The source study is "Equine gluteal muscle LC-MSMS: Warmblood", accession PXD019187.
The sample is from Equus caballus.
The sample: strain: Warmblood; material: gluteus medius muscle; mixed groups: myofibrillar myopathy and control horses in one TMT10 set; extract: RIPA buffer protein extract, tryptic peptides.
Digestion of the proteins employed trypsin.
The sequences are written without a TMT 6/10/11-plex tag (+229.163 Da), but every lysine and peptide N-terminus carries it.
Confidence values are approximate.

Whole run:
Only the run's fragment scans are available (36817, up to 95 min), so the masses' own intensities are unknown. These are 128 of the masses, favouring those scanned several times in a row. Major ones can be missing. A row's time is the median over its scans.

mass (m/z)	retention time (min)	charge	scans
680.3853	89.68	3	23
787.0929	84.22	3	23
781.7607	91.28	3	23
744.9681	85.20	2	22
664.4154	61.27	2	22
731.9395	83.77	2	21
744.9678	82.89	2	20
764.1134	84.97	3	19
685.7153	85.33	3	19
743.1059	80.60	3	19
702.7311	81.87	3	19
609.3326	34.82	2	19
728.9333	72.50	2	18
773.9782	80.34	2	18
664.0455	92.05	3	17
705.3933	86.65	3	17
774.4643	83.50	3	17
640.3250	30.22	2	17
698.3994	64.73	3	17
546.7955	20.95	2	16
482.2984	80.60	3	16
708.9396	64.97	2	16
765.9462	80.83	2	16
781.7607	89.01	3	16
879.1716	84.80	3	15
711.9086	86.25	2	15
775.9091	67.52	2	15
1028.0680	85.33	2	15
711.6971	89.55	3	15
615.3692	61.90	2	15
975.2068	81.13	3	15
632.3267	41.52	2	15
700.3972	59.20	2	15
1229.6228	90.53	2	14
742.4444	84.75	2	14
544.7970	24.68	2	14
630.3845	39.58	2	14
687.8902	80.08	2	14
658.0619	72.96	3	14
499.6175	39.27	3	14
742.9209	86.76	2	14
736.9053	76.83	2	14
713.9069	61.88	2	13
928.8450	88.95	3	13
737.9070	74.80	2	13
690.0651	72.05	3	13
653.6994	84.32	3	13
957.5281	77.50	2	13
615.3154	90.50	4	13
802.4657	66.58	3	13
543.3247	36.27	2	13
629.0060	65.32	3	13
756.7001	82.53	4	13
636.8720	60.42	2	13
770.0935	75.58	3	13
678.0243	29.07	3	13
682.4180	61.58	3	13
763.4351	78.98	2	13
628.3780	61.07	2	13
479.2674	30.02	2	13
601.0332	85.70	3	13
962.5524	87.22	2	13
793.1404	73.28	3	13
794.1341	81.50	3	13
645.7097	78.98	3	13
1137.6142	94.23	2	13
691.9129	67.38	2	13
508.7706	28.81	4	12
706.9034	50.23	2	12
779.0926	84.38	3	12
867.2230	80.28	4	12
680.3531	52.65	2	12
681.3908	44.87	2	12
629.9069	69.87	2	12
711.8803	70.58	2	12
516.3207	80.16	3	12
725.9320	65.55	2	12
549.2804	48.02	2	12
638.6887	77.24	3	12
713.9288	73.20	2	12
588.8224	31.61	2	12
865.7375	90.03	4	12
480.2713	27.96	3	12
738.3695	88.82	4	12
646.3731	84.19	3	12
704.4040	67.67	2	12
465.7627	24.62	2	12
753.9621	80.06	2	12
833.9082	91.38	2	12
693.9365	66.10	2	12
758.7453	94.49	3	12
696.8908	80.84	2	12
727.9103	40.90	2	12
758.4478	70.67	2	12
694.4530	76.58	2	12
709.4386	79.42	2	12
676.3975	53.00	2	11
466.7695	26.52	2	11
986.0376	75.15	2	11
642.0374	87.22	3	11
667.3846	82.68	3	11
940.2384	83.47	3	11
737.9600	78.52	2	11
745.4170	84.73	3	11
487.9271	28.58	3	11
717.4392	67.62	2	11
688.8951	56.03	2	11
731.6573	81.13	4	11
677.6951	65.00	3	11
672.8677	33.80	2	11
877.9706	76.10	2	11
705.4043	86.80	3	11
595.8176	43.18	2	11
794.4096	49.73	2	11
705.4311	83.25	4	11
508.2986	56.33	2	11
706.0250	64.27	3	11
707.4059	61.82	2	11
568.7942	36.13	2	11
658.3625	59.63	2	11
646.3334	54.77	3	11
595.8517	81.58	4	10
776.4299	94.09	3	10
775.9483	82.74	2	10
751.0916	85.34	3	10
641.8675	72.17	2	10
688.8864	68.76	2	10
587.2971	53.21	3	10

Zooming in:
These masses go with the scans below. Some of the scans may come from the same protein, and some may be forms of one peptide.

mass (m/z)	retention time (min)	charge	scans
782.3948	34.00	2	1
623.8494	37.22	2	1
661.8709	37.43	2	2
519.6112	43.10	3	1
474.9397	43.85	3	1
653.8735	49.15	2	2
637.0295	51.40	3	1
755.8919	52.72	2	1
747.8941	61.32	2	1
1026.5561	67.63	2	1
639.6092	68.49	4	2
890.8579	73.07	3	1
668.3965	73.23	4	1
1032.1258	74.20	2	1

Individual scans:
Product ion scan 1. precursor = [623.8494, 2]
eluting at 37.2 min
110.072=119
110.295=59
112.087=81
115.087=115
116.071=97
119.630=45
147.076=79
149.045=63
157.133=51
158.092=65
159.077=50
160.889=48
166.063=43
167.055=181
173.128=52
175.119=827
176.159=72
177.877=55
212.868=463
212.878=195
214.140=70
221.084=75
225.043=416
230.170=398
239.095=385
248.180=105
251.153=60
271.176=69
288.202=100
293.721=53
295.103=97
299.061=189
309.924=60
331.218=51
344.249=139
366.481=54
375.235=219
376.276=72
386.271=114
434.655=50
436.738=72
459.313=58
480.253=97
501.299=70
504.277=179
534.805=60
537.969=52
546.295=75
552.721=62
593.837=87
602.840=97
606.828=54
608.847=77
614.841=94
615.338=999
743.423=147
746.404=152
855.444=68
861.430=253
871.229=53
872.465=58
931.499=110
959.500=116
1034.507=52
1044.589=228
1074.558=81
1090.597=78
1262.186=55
Suggested sequence: RDLEESIR
Reliability: almost certain
Protein: Nebulin (NEB, F6U1P4)
Peak annotations: 112.087 R-NH3 immonium | 158.092 y1-NH3 | 175.119 y1 | 230.170 cleaved tag | 271.176 y2-NH3 | 288.202 y2 | 375.235 y3 | 386.271 b1 | 436.738 b5²⁺ | 480.253 b6²⁺ | 501.299 b2 | 504.277 y4 | 614.841 p-H2O²⁺ | 615.338 p-NH3²⁺ | 743.423 b4 | 746.404 y6 | 855.444 b5-NH3 | 861.430 y7 | 872.465 b5 | 931.499 a6 | 959.500 b6

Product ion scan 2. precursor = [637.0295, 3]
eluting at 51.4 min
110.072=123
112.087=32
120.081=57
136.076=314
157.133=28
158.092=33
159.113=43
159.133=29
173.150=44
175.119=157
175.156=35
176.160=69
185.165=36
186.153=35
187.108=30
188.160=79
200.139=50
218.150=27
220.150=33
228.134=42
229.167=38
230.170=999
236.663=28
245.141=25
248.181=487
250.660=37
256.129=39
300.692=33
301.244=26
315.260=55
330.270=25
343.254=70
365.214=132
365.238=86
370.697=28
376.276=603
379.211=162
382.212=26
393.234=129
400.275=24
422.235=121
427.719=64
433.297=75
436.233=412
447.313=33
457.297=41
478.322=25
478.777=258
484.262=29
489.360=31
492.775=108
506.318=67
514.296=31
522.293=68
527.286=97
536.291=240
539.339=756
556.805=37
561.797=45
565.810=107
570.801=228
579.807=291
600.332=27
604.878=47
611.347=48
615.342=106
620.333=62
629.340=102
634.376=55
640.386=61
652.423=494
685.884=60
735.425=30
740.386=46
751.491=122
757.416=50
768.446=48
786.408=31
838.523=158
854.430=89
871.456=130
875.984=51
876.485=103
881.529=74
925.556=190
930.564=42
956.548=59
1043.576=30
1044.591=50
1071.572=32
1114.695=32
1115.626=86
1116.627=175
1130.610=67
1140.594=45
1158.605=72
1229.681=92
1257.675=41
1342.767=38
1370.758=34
Suggested sequence: RNQENISSVLYK
Reliability: almost certain
Protein: Nebulin (NEB, F6U1P4)
Peak annotations: 112.087 R-NH3 immonium | 136.076 Y immonium | 159.113 internal-SV-CO | 187.108 internal-SV | 200.139 internal-NI-CO | 228.134 internal-NI | 230.170 cleaved tag | 250.660 b2²⁺ | 370.697 b4-NH3²⁺ | 376.276 y1 | 379.211 b4²⁺ | 427.719 b5-NH3²⁺ | 436.233 b5²⁺ | 484.262 b6-NH3²⁺ | 492.775 b6²⁺ | 527.286 b7-H2O²⁺ | 536.291 b7²⁺ | 539.339 y2 | 570.801 b8-H2O²⁺ | 579.807 b8²⁺ | 611.347 b3-NH3 | 620.333 b9-H2O²⁺ | 629.340 b9²⁺ | 652.423 y3 | 685.884 b10²⁺ | 740.386 b4-NH3 | 751.491 y4 | 757.416 b4 | 838.523 y5 | 854.430 b5-NH3 | 871.456 b5 | 925.556 y6 | 1043.576 a7 | 1071.572 b7 | 1130.610 a8 | 1140.594 b8-H2O | 1158.605 b8 | 1229.681 a9 | 1257.675 b9 | 1342.767 a10 | 1370.758 b10

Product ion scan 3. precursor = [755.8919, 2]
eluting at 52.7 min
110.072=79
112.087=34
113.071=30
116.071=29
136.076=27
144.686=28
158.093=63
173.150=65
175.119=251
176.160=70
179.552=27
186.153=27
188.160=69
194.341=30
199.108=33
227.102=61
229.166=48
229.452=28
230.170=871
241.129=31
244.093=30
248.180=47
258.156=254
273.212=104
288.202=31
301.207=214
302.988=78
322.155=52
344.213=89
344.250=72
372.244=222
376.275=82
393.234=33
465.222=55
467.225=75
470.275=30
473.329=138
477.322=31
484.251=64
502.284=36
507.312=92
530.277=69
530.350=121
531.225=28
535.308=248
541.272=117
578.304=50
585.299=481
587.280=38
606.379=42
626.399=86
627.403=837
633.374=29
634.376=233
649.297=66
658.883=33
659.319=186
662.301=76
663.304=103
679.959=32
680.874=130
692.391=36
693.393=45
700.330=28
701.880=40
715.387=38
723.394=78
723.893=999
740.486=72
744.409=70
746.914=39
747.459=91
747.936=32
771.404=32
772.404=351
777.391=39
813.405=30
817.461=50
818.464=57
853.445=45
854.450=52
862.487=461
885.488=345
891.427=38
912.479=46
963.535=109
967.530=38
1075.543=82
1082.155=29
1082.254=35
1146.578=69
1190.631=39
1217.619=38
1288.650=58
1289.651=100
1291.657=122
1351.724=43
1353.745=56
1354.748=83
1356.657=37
Suggested sequence: AAYVLDTPEM[Oxidation]R
Reliability: almost certain
Protein: Nebulin (NEB, F6U1P4)
Peak annotations: 112.087 R-NH3 immonium | 136.076 Y immonium | 158.093 y1-NH3 | 175.119 y1 | 230.170 cleaved tag | 258.156 y2-CH4SO | 273.212 a1 | 301.207 b1 | 322.155 y2 | 344.250 a2 | 372.244 b2 | 484.251 y4-CH4SO | 507.312 a3 | 531.225 y4-NH3 | 535.308 b3 | 585.299 y5-CH4SO | 606.379 a4 | 634.376 b4 | 649.297 y5 | 700.330 y6-CH4SO | 723.893 p-CH4SO²⁺ | 747.459 b5 | 813.405 y7-CH4SO | 862.487 b6 | 912.479 y8-CH4SO | 963.535 b7 | 1075.543 y9-CH4SO | 1146.578 y10-CH4SO
Probable co-eluting peptide: NGEEIIPGPK, charge 2, m/z 756.44; its peaks: 376.275 y1 | 473.329 y2 | 530.277 b3 | 530.350 y3 | 627.403 y4 | 659.319 b4 | 740.486 y5 | 772.404 b5 | 885.488 b6

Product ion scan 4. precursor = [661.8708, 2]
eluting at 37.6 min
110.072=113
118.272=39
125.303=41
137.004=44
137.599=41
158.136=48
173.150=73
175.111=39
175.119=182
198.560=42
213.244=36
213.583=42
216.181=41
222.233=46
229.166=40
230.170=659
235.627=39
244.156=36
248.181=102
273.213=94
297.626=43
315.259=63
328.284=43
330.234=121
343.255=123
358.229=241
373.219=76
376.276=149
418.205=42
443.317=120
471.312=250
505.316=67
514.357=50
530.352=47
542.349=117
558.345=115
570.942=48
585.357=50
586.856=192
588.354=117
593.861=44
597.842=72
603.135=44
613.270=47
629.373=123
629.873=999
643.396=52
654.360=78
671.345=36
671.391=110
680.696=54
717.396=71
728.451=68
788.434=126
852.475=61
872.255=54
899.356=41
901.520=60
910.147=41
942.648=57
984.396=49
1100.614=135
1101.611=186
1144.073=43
Suggested sequence: QLAEM[Oxidation]EK
Reliability: almost certain
Protein: Nebulin (NEB, F6U1P4)
Peak annotations: 230.170 cleaved tag | 330.234 a1 | 358.229 b1 | 376.276 y1 | 418.205 y5-NH3²⁺ | 443.317 a2 | 471.312 b2 | 505.316 y2 | 514.357 a3 | 542.349 b3 | 588.354 y3-CH4SO | 629.873 p-CH4SO²⁺ | 643.396 a4 | 654.360 b4-NH3 | 671.391 b4 | 717.396 y4-CH4SO | 788.434 y5-CH4SO | 901.520 y6-CH4SO

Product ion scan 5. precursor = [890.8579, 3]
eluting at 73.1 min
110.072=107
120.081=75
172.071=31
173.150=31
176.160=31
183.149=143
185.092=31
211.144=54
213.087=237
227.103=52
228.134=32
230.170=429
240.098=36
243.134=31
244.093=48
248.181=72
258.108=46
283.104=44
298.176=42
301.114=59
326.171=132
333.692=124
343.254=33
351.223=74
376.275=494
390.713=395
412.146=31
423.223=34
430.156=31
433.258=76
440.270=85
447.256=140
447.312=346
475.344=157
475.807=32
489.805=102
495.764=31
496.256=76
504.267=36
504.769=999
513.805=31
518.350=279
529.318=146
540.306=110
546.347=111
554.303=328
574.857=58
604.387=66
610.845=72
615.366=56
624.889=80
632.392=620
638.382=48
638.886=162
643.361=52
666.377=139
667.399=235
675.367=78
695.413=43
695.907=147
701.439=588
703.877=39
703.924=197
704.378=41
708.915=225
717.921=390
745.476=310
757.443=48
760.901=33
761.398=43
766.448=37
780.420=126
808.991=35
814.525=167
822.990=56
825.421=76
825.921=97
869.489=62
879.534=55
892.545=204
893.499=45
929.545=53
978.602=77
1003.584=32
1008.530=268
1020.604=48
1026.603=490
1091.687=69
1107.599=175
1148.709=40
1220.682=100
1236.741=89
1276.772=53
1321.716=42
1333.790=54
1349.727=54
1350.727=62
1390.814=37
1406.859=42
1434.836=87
Suggested sequence: YKEVIGQGTPIPDLPEVK
Reliability: almost certain
Protein: Nebulin (NEB, F6U1P4)
Peak annotations: 230.170 cleaved tag | 326.171 internal-IPD | 351.223 y4²⁺ | 376.275 y1 | 423.223 internal-PIPD | 440.270 b3²⁺ | 475.344 y2 | 489.805 b4²⁺ | 513.805 y7²⁺ | 546.347 b5²⁺ | 574.857 b6²⁺ | 604.387 y3 | 638.886 b7²⁺ | 667.399 b8²⁺ | 701.439 y4 | 708.915 b9-H2O²⁺ | 717.921 b9²⁺ | 757.443 b10-H2O²⁺ | 766.448 b10²⁺ | 814.525 y5 | 822.990 b11²⁺ | 879.534 b3 | 929.545 y6 | 978.602 b4 | 1026.603 y7 | 1091.687 b5 | 1148.709 b6 | 1236.741 y9 | 1276.772 b7 | 1333.790 b8 | 1406.859 a9 | 1434.836 b9
Probable co-eluting peptide: LGEHNIDVLEGNEQFINAAK, charge 3, m/z 890.48; its peaks: 447.312 y2 | 518.350 y3 | 529.318 b3 | 632.392 y4 | 666.377 b4 | 745.476 y5 | 780.420 b5 | 892.545 y6 | 893.499 b6 | 1008.530 b7 | 1020.604 y7 | 1107.599 b8 | 1220.682 b9 | 1349.727 b10

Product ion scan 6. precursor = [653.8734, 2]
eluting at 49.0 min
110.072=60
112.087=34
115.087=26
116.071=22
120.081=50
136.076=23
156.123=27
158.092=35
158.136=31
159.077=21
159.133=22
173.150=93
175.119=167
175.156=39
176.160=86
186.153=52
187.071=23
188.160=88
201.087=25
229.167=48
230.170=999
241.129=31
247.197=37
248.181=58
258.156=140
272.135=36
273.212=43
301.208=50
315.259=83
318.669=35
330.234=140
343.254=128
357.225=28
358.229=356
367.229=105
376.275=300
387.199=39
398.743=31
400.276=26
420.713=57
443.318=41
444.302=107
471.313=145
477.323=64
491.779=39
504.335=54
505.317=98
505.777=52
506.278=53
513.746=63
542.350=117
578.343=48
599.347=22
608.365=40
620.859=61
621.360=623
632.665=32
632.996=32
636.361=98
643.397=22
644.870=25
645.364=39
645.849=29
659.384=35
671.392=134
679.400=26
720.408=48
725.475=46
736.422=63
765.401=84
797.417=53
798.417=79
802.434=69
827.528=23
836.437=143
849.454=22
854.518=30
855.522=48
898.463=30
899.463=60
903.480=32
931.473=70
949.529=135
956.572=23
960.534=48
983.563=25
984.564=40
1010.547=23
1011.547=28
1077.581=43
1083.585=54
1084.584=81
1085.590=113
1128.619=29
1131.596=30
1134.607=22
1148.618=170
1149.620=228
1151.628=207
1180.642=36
Relative to scan 4, the neutral mass is about 15.99 Da lighter. Shared peaks include that scan's b1, b2, b3, b4, y1 and y2.
Suggested sequence: QLAEMEK
Reliability: almost certain
Protein: Nebulin (NEB, F6U1P4)
Peak annotations: 230.170 cleaved tag | 330.234 a1 | 358.229 b1 | 376.275 y1 | 443.318 a2 | 471.313 b2 | 505.317 y2 | 542.350 b3 | 636.361 y3 | 643.397 a4 | 644.870 p-H2O²⁺ | 645.364 p-NH3²⁺ | 671.392 b4 | 765.401 y4 | 802.434 b5 | 836.437 y5 | 903.480 a6 | 931.473 b6 | 949.529 y6

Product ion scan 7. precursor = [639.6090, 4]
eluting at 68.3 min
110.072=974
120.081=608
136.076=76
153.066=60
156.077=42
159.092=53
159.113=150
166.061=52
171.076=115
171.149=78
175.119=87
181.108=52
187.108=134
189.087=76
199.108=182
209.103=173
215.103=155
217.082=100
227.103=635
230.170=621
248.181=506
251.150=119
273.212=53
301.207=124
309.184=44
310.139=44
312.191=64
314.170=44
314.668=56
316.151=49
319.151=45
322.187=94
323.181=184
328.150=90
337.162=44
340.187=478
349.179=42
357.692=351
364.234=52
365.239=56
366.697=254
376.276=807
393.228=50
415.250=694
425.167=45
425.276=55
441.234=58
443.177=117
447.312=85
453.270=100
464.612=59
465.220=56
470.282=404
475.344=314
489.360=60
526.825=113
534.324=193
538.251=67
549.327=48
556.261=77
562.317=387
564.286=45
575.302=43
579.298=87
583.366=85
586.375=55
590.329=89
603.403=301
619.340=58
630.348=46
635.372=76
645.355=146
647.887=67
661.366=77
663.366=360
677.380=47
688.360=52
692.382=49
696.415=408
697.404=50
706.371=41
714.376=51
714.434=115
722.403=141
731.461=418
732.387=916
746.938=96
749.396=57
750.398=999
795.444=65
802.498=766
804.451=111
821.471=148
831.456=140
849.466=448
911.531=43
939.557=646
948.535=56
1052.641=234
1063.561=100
Suggested sequence: ANFTSVVDTPEIIHAQQVK
Reliability: almost certain
Protein: Nebulin (NEB, F6U1P4)
Peak annotations: 110.072 H immonium | 120.081 F immonium | 159.113 internal-SV-CO | 171.076 internal-TS-H2O | 181.108 internal-HA-CO | 187.108 internal-SV | 189.087 internal-TS | 199.108 internal-TP | 209.103 internal-HA | 215.103 internal-VD | 217.082 internal-DT | 227.103 internal-PE | 230.170 cleaved tag | 251.150 internal-IH | 273.212 a1 | 301.207 b1 | 310.139 internal-TPE-H2O | 314.170 internal-VVD | 316.151 internal-VDT | 322.187 internal-IHA | 328.150 internal-TPE | 337.162 internal-HAQ | 340.187 internal-PEI | 364.234 internal-IIH | 376.276 y1 | 415.250 b2 | 441.234 internal-TPEI | 443.177 internal-DTPE | 453.270 internal-PEII | 464.612 y10³⁺ | 465.220 internal-HAQQ | 470.282 y6²⁺ | 475.344 y2 | 526.825 y7²⁺ | 534.324 a3 | 562.317 b3 | 583.366 y8²⁺ | 586.375 y3-NH3 | 590.329 internal-PEIIH | 603.403 y3 | 635.372 a4 | 645.355 b4-H2O | 647.887 y9²⁺ | 661.366 internal-PEIIHA | 663.366 b4 | 696.415 y10²⁺ | 714.434 y4-NH3 | 722.403 a5 | 731.461 y4 | 732.387 b5-H2O | 746.938 y11²⁺ | 750.398 b5 | 795.444 y12-H2O²⁺ | 802.498 y5 | 804.451 y12²⁺ | 821.471 a6 | 831.456 b6-H2O | 849.466 b6 | 939.557 y6 | 948.535 b7 | 1052.641 y7 | 1063.561 b8

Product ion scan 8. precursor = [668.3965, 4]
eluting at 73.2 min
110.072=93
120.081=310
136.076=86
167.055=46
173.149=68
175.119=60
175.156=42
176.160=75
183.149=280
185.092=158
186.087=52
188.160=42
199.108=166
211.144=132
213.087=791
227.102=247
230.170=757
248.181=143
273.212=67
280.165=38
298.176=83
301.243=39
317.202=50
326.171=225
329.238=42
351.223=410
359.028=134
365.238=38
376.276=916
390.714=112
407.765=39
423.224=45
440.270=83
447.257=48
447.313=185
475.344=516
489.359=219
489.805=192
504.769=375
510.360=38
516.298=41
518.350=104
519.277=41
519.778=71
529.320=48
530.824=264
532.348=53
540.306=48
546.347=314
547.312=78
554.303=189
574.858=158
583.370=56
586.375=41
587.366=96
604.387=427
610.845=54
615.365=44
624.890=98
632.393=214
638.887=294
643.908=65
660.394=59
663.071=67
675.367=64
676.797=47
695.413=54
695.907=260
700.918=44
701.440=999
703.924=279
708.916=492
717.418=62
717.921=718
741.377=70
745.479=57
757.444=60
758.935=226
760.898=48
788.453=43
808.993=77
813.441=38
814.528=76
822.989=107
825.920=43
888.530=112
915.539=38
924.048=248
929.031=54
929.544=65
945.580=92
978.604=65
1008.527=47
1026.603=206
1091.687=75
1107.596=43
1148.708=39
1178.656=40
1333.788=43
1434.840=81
Same neutral mass as scan 5, in a different charge state and at about the same time. The peaks in common include that scan's y1, y2, y3, y4, y4²⁺, y5, y6 and y7.
Suggested sequence: YKEVIGQGTPIPDLPEVK
Reliability: almost certain
Protein: Nebulin (NEB, F6U1P4)
Peak annotations: 136.076 Y immonium | 183.149 internal-PI-CO | 185.092 internal-PD-CO | 186.087 internal-GQ | 199.108 internal-TP | 211.144 internal-PI | 213.087 internal-PD | 227.102 internal-PE | 230.170 cleaved tag | 326.171 internal-IPD | 351.223 y4²⁺ | 365.238 a1 | 376.276 y1 | 407.765 y5²⁺ | 423.224 internal-PIPD | 440.270 b3²⁺ | 475.344 y2 | 489.805 b4²⁺ | 546.347 b5²⁺ | 574.858 b6²⁺ | 586.375 y3-H2O | 587.366 y3-NH3 | 604.387 y3 | 638.887 b7²⁺ | 660.394 y10-H2O²⁺ | 701.440 y4 | 708.916 b9-H2O²⁺ | 717.921 b9²⁺ | 757.444 b10-H2O²⁺ | 814.528 y5 | 822.989 b11²⁺ | 929.031 b13²⁺ | 929.544 y6 | 978.604 b4 | 1026.603 y7 | 1091.687 b5 | 1148.708 b6 | 1333.788 b8 | 1434.840 b9
Probable co-eluting peptide: LGEHNIDVLEGNEQFINAAK, charge 4, m/z 668.11; its peaks: 447.313 y2 | 518.350 y3 | 529.320 b3 | 632.393 y4 | 745.479 y5 | 1008.527 b7 | 1107.596 b8

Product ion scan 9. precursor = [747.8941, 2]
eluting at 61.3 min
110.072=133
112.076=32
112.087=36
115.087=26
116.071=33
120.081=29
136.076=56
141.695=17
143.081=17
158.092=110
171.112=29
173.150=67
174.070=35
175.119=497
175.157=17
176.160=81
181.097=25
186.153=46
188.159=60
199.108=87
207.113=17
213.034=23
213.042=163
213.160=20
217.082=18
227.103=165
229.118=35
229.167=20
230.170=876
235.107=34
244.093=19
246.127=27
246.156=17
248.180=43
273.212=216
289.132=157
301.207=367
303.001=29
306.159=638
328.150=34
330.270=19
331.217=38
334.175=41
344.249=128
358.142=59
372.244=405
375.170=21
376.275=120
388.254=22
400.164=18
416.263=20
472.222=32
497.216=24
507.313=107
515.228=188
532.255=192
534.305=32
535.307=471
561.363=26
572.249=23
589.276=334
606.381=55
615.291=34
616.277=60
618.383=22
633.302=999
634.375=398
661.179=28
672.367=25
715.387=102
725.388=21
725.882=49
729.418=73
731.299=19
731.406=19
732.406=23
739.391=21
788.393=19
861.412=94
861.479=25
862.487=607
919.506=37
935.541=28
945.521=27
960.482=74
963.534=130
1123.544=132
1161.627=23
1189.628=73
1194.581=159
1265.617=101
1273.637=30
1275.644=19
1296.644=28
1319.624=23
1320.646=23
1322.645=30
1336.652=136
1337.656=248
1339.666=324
Relative to scan 3, this peptide measures about 16.00 Da lighter. Shared peaks include scan 3's b1, b2, b3, b4, b6, b7 and y1. Moved by the same mass: scan 3's y2 to 306.159, y5 to 633.302.
Suggested sequence: AAYVLDTPEMR
Reliability: almost certain
Protein: Nebulin (NEB, F6U1P4)
Peak annotations: 112.087 R-NH3 immonium | 136.076 Y immonium | 158.092 y1-NH3 | 171.112 internal-TP-CO | 175.119 y1 | 181.097 internal-TP-H2O | 199.108 internal-TP | 207.113 internal-AY-CO | 213.160 internal-VL | 217.082 internal-DT | 227.103 internal-PE | 229.118 internal-LD | 230.170 cleaved tag | 235.107 internal-AY | 273.212 a1 | 289.132 y2-NH3 | 301.207 b1 | 306.159 y2 | 328.150 internal-TPE | 334.175 internal-AYV | 344.249 a2 | 358.142 internal-PEM | 372.244 b2 | 507.313 a3 | 515.228 y4-NH3 | 532.255 y4 | 535.307 b3 | 589.276 y10-NH3²⁺ | 606.381 a4 | 615.291 y5-H2O | 616.277 y5-NH3 | 633.302 y5 | 634.375 b4 | 731.299 y6-NH3 | 861.412 y7 | 862.487 b6 | 935.541 a7 | 945.521 b7-H2O | 960.482 y8 | 963.534 b7 | 1123.544 y9 | 1161.627 a9 | 1189.628 b9 | 1194.581 y10

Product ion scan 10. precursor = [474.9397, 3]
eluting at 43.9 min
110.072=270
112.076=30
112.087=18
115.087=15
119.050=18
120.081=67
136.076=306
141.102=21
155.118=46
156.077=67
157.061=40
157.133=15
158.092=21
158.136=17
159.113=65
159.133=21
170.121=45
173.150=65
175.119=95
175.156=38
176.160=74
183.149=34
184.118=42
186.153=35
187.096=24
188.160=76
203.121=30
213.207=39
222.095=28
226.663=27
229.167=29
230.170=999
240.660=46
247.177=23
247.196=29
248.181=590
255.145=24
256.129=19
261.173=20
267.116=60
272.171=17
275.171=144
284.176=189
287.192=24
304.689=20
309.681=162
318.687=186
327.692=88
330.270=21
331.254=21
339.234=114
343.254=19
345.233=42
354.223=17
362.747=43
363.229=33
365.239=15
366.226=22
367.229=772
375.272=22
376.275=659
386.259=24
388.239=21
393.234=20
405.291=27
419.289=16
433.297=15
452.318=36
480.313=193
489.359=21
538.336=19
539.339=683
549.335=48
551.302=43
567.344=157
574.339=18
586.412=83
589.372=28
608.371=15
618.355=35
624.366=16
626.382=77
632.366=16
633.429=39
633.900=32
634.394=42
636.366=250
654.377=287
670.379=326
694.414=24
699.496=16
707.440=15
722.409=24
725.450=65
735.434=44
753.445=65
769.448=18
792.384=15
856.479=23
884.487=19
Suggested sequence: HISSVMYK
Reliability: almost certain
Protein: Nebulin (NEB, F6U1P4)
Peak annotations: 110.072 H immonium | 136.076 Y immonium | 184.118 b1²⁺ | 230.170 cleaved tag | 240.660 b2²⁺ | 275.171 b3-H2O²⁺ | 284.176 b3²⁺ | 318.687 b4-H2O²⁺ | 327.692 b4²⁺ | 339.234 a1 | 367.229 b1 | 376.275 y1 | 452.318 a2 | 480.313 b2 | 539.339 y2 | 549.335 b3-H2O | 567.344 b3 | 626.382 a4 | 636.366 b4-H2O | 654.377 b4 | 670.379 y3 | 725.450 a5 | 735.434 b5-H2O | 753.445 b5 | 769.448 y4 | 856.479 y5 | 884.487 b6

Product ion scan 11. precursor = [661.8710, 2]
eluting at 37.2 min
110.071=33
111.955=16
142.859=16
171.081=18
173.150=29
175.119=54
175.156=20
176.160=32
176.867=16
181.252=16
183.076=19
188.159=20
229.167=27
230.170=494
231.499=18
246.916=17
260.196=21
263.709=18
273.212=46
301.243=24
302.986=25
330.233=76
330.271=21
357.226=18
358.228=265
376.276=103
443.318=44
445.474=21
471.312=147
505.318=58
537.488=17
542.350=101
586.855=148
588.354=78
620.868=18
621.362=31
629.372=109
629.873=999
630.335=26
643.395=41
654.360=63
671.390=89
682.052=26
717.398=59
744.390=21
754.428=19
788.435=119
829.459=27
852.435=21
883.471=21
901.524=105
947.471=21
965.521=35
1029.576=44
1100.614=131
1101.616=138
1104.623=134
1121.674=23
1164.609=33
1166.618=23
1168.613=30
The same precursor as scan 4 and at about the same time. Recurring here: that scan's b1, b2, b3, b4, y1 and y2.
Suggested sequence: QLAEM[Oxidation]EK
Reliability: almost certain
Protein: Nebulin (NEB, F6U1P4)
Peak annotations: 230.170 cleaved tag | 330.233 a1 | 358.228 b1 | 376.276 y1 | 443.318 a2 | 471.312 b2 | 505.318 y2 | 542.350 b3 | 588.354 y3-CH4SO | 629.873 p-CH4SO²⁺ | 643.395 a4 | 654.360 b4-NH3 | 671.390 b4 | 717.398 y4-CH4SO | 754.428 b5-CH4SO | 788.435 y5-CH4SO | 852.435 y5 | 883.471 b6-CH4SO | 901.524 y6-CH4SO | 947.471 b6 | 965.521 y6

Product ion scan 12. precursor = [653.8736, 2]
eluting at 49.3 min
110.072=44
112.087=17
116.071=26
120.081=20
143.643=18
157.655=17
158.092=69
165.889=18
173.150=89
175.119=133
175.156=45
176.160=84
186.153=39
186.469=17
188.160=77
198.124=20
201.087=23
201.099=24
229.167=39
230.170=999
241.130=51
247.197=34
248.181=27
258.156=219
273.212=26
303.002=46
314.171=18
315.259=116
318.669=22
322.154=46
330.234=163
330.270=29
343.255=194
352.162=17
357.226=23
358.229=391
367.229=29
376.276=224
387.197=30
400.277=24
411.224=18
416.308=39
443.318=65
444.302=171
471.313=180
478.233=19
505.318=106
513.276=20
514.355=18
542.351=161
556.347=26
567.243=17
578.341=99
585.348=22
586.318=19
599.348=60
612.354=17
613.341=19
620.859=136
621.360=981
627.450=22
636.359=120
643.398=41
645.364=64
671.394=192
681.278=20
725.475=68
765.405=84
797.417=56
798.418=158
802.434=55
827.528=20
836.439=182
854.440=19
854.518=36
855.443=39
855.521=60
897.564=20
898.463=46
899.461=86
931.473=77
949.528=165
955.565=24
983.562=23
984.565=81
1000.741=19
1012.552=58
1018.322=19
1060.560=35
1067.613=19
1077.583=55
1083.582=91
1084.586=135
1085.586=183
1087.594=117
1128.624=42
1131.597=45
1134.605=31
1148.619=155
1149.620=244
Same precursor as scan 6 and at about the same time. The peaks in common include that scan's b5, b6, y1, y2, y3, y4, y5 and y6.
Suggested sequence: QLAEMEK
Reliability: almost certain
Protein: Nebulin (NEB, F6U1P4)
Peak annotations: 230.170 cleaved tag | 314.171 internal-LAE | 330.234 a1 | 358.229 b1 | 376.276 y1 | 443.318 a2 | 471.313 b2 | 505.318 y2 | 514.355 a3 | 542.351 b3 | 636.359 y3 | 643.398 a4 | 645.364 p-NH3²⁺ | 671.394 b4 | 765.405 y4 | 802.434 b5 | 836.439 y5 | 931.473 b6 | 949.528 y6

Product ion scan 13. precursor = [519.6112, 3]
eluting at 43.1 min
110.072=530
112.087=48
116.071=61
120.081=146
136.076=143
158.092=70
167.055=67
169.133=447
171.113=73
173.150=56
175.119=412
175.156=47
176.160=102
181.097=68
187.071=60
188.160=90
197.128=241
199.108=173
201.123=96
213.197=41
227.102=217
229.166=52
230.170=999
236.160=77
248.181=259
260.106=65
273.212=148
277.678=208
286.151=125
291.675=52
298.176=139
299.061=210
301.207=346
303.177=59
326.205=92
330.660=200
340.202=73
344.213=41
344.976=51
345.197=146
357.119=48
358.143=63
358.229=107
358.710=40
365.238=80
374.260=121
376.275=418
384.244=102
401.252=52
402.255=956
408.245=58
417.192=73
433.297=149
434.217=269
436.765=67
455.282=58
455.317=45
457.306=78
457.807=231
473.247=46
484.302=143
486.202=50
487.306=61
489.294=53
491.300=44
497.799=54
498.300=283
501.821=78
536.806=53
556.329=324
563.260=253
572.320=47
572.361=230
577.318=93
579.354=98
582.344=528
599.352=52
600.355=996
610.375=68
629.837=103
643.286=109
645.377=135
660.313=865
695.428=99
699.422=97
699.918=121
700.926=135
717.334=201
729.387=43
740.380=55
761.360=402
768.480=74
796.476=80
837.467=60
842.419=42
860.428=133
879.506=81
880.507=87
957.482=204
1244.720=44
Suggested sequence: ATPTPVTPEMQR
Reliability: almost certain
Protein: Nebulin (NEB, F6U1P4)
Peak annotations: 112.087 R-NH3 immonium | 158.092 y1-NH3 | 169.133 internal-PV-CO | 171.113 internal-TP-CO | 175.119 y1 | 181.097 internal-TP-H2O | 197.128 internal-PV | 199.108 internal-TP | 201.123 internal-VT | 227.102 internal-PE | 230.170 cleaved tag | 260.106 internal-MQ | 273.212 a1 | 286.151 y2-NH3 | 298.176 internal-TPV | 301.207 b1 | 303.177 y2 | 330.660 y5²⁺ | 358.143 internal-PEM | 374.260 a2 | 384.244 b2-H2O | 402.255 b2 | 417.192 y3-NH3 | 434.217 y3 | 486.202 internal-PEMQ | 563.260 y4 | 572.361 a4 | 582.344 b4-H2O | 600.355 b4 | 643.286 y5-NH3 | 660.313 y5 | 761.360 y6 | 768.480 a6 | 796.476 b6 | 842.419 y7-H2O | 860.428 y7 | 879.506 b7-H2O | 880.507 b7-H2O 13C | 957.482 y8

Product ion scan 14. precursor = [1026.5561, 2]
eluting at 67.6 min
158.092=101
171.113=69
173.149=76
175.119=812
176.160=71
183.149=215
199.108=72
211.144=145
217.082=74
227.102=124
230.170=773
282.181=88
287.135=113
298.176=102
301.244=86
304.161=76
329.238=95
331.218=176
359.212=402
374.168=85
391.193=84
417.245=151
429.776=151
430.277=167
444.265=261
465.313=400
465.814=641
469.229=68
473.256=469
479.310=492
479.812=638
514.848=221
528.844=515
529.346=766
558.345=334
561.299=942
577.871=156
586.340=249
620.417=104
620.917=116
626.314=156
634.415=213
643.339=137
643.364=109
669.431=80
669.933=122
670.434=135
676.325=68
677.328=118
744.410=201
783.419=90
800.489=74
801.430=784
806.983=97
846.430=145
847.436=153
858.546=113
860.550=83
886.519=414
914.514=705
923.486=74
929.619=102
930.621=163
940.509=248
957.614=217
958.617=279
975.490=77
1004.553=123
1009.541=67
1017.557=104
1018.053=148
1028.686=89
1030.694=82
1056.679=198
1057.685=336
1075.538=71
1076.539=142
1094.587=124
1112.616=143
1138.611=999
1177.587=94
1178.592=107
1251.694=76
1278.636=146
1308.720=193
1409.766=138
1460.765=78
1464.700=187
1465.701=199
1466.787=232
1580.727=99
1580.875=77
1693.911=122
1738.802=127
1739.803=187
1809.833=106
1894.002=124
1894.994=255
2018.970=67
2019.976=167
Suggested sequence: ENLGTGIPTPVTPEIER
Reliability: almost certain
Protein: Nebulin (NEB, F6U1P4)
Peak annotations: 158.092 y1-NH3 | 171.113 internal-LG | 175.119 y1 | 183.149 internal-IP-CO | 199.108 internal-PT | 211.144 internal-IP | 227.102 internal-PE | 230.170 cleaved tag | 287.135 y2-NH3 | 298.176 internal-TPV | 304.161 y2 | 331.218 a1 | 359.212 b1 | 417.245 y3 | 469.229 internal-PEIE | 473.256 b2 | 558.345 a3 | 561.299 y10-NH3²⁺ | 586.340 b3 | 643.339 y5 | 643.364 b4 | 744.410 b5 | 783.419 b6-H2O | 801.430 b6 | 886.519 a7 | 914.514 b7 | 923.486 y8-NH3 | 940.509 y8 | 1017.557 p-H2O²⁺ | 1018.053 p-NH3²⁺ | 1112.616 b9 | 1138.611 y10 | 1251.694 y11 | 1466.787 y14 | 1693.911 y16
Probable co-eluting peptide: VDKGVVPLAGTDGETTTQGLDGLSER, charge 3, m/z 1025.22; its peaks: 391.193 y3 | 444.265 b2 | 676.325 y6 | 846.430 y8 | 858.546 b4 | 957.614 b5 | 1056.679 b6 | 1075.538 y10

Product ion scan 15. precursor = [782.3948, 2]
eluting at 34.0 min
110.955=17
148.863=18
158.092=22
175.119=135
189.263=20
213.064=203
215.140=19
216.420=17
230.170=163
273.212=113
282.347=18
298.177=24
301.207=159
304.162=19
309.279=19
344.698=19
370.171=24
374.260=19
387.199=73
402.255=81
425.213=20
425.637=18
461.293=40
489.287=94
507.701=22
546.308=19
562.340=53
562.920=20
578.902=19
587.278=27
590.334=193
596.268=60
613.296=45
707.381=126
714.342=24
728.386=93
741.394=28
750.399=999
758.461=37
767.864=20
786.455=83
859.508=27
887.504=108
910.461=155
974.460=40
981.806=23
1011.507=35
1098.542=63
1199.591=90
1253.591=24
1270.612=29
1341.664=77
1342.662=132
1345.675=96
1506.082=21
Suggested sequence: ATSTPVTPEM[Oxidation]ER
Reliability: almost certain
Protein: Nebulin (NEB, F6U1P4)
Peak annotations: 158.092 y1-NH3 | 175.119 y1 | 230.170 cleaved tag | 273.212 a1 | 298.177 internal-TPV | 301.207 b1 | 304.162 y2 | 374.260 a2 | 387.199 y3-CH4SO | 402.255 b2 | 461.293 a3 | 489.287 b3 | 562.340 a4 | 590.334 b4 | 613.296 y5-CH4SO | 714.342 y6-CH4SO | 750.399 p-CH4SO²⁺ | 758.461 a6 | 786.455 b6 | 859.508 a7 | 887.504 b7 | 910.461 y8-CH4SO | 974.460 y8 | 1011.507 y9-CH4SO | 1098.542 y10-CH4SO | 1199.591 y11-CH4SO

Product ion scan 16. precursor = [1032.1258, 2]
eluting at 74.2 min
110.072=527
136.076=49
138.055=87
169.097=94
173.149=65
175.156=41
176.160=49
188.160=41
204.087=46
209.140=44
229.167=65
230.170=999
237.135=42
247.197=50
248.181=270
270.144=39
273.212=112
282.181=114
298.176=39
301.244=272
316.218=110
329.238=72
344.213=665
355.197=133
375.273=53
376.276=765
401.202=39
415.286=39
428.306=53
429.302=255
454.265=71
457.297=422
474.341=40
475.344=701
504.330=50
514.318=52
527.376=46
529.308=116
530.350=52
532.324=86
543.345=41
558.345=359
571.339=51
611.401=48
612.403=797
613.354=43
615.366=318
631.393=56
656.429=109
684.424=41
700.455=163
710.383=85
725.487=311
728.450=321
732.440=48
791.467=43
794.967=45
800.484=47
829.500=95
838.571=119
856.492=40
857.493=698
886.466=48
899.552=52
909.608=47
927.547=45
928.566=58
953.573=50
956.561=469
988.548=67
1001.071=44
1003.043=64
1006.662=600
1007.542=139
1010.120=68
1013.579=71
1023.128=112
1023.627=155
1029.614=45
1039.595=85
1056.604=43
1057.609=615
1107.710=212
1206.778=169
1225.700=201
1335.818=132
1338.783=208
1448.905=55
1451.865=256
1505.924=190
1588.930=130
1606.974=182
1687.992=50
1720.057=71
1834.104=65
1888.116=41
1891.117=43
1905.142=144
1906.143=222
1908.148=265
Suggested sequence: NLTGLEVTPALLHVK
Reliability: almost certain
Protein: Nebulin (NEB, F6U1P4)
Peak annotations: 110.072 H immonium | 169.097 internal-PA | 209.140 internal-HV-CO | 230.170 cleaved tag | 237.135 internal-HV | 270.144 internal-TPA | 282.181 internal-PAL | 298.176 internal-VTP | 316.218 a1 | 344.213 b1 | 376.276 y1 | 401.202 internal-TGLE | 429.302 a2 | 457.297 b2 | 475.344 y2 | 530.350 a3 | 532.324 internal-PALLH | 558.345 b3 | 612.403 y3 | 615.366 b4 | 631.393 internal-PALLHV | 700.455 a5 | 725.487 y4 | 728.450 b5 | 794.967 b13²⁺ | 829.500 a6 | 838.571 y5 | 857.493 b6 | 909.608 y6 | 928.566 a7 | 956.561 b7 | 1006.662 y7 | 1023.128 p-H2O²⁺ | 1023.627 p-NH3²⁺ | 1029.614 a8 | 1039.595 b8-H2O | 1057.609 b8 | 1107.710 y8 | 1206.778 y9 | 1225.700 b10 | 1335.818 y10 | 1338.783 b11 | 1448.905 y11 | 1451.865 b12 | 1505.924 y12 | 1588.930 b13 | 1606.974 y13 | 1687.992 b14 | 1720.057 y14

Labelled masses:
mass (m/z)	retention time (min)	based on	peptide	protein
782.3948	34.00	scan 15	ATSTPVTPEM[Oxidation]ER	NEB
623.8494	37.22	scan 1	RDLEESIR	NEB
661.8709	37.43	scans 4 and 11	QLAEM[Oxidation]EK	NEB
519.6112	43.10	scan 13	ATPTPVTPEMQR	NEB
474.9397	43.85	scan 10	HISSVMYK	NEB
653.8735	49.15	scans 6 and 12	QLAEMEK	NEB
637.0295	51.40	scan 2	RNQENISSVLYK	NEB
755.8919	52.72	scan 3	AAYVLDTPEM[Oxidation]R	NEB
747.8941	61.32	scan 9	AAYVLDTPEMR	NEB
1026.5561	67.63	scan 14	ENLGTGIPTPVTPEIER	NEB
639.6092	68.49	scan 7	ANFTSVVDTPEIIHAQQVK	NEB
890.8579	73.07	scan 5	YKEVIGQGTPIPDLPEVK	NEB
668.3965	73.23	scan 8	YKEVIGQGTPIPDLPEVK	NEB
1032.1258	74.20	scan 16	NLTGLEVTPALLHVK	NEB

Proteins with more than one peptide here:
- Scans 1, 2, 3, 4, 5, 6, 7, 8, 9, 10, 11, 12, 13, 14, 15 and 16: 11 peptides of Nebulin (NEB, F6U1P4). These scans cover residues 7161-7175, 7188-7195, 7263-7288, 7397-7414, 7422-7446, 7714-7725, 7728-7739, 7776-7787 and 7812-7822 of its 8067 residues.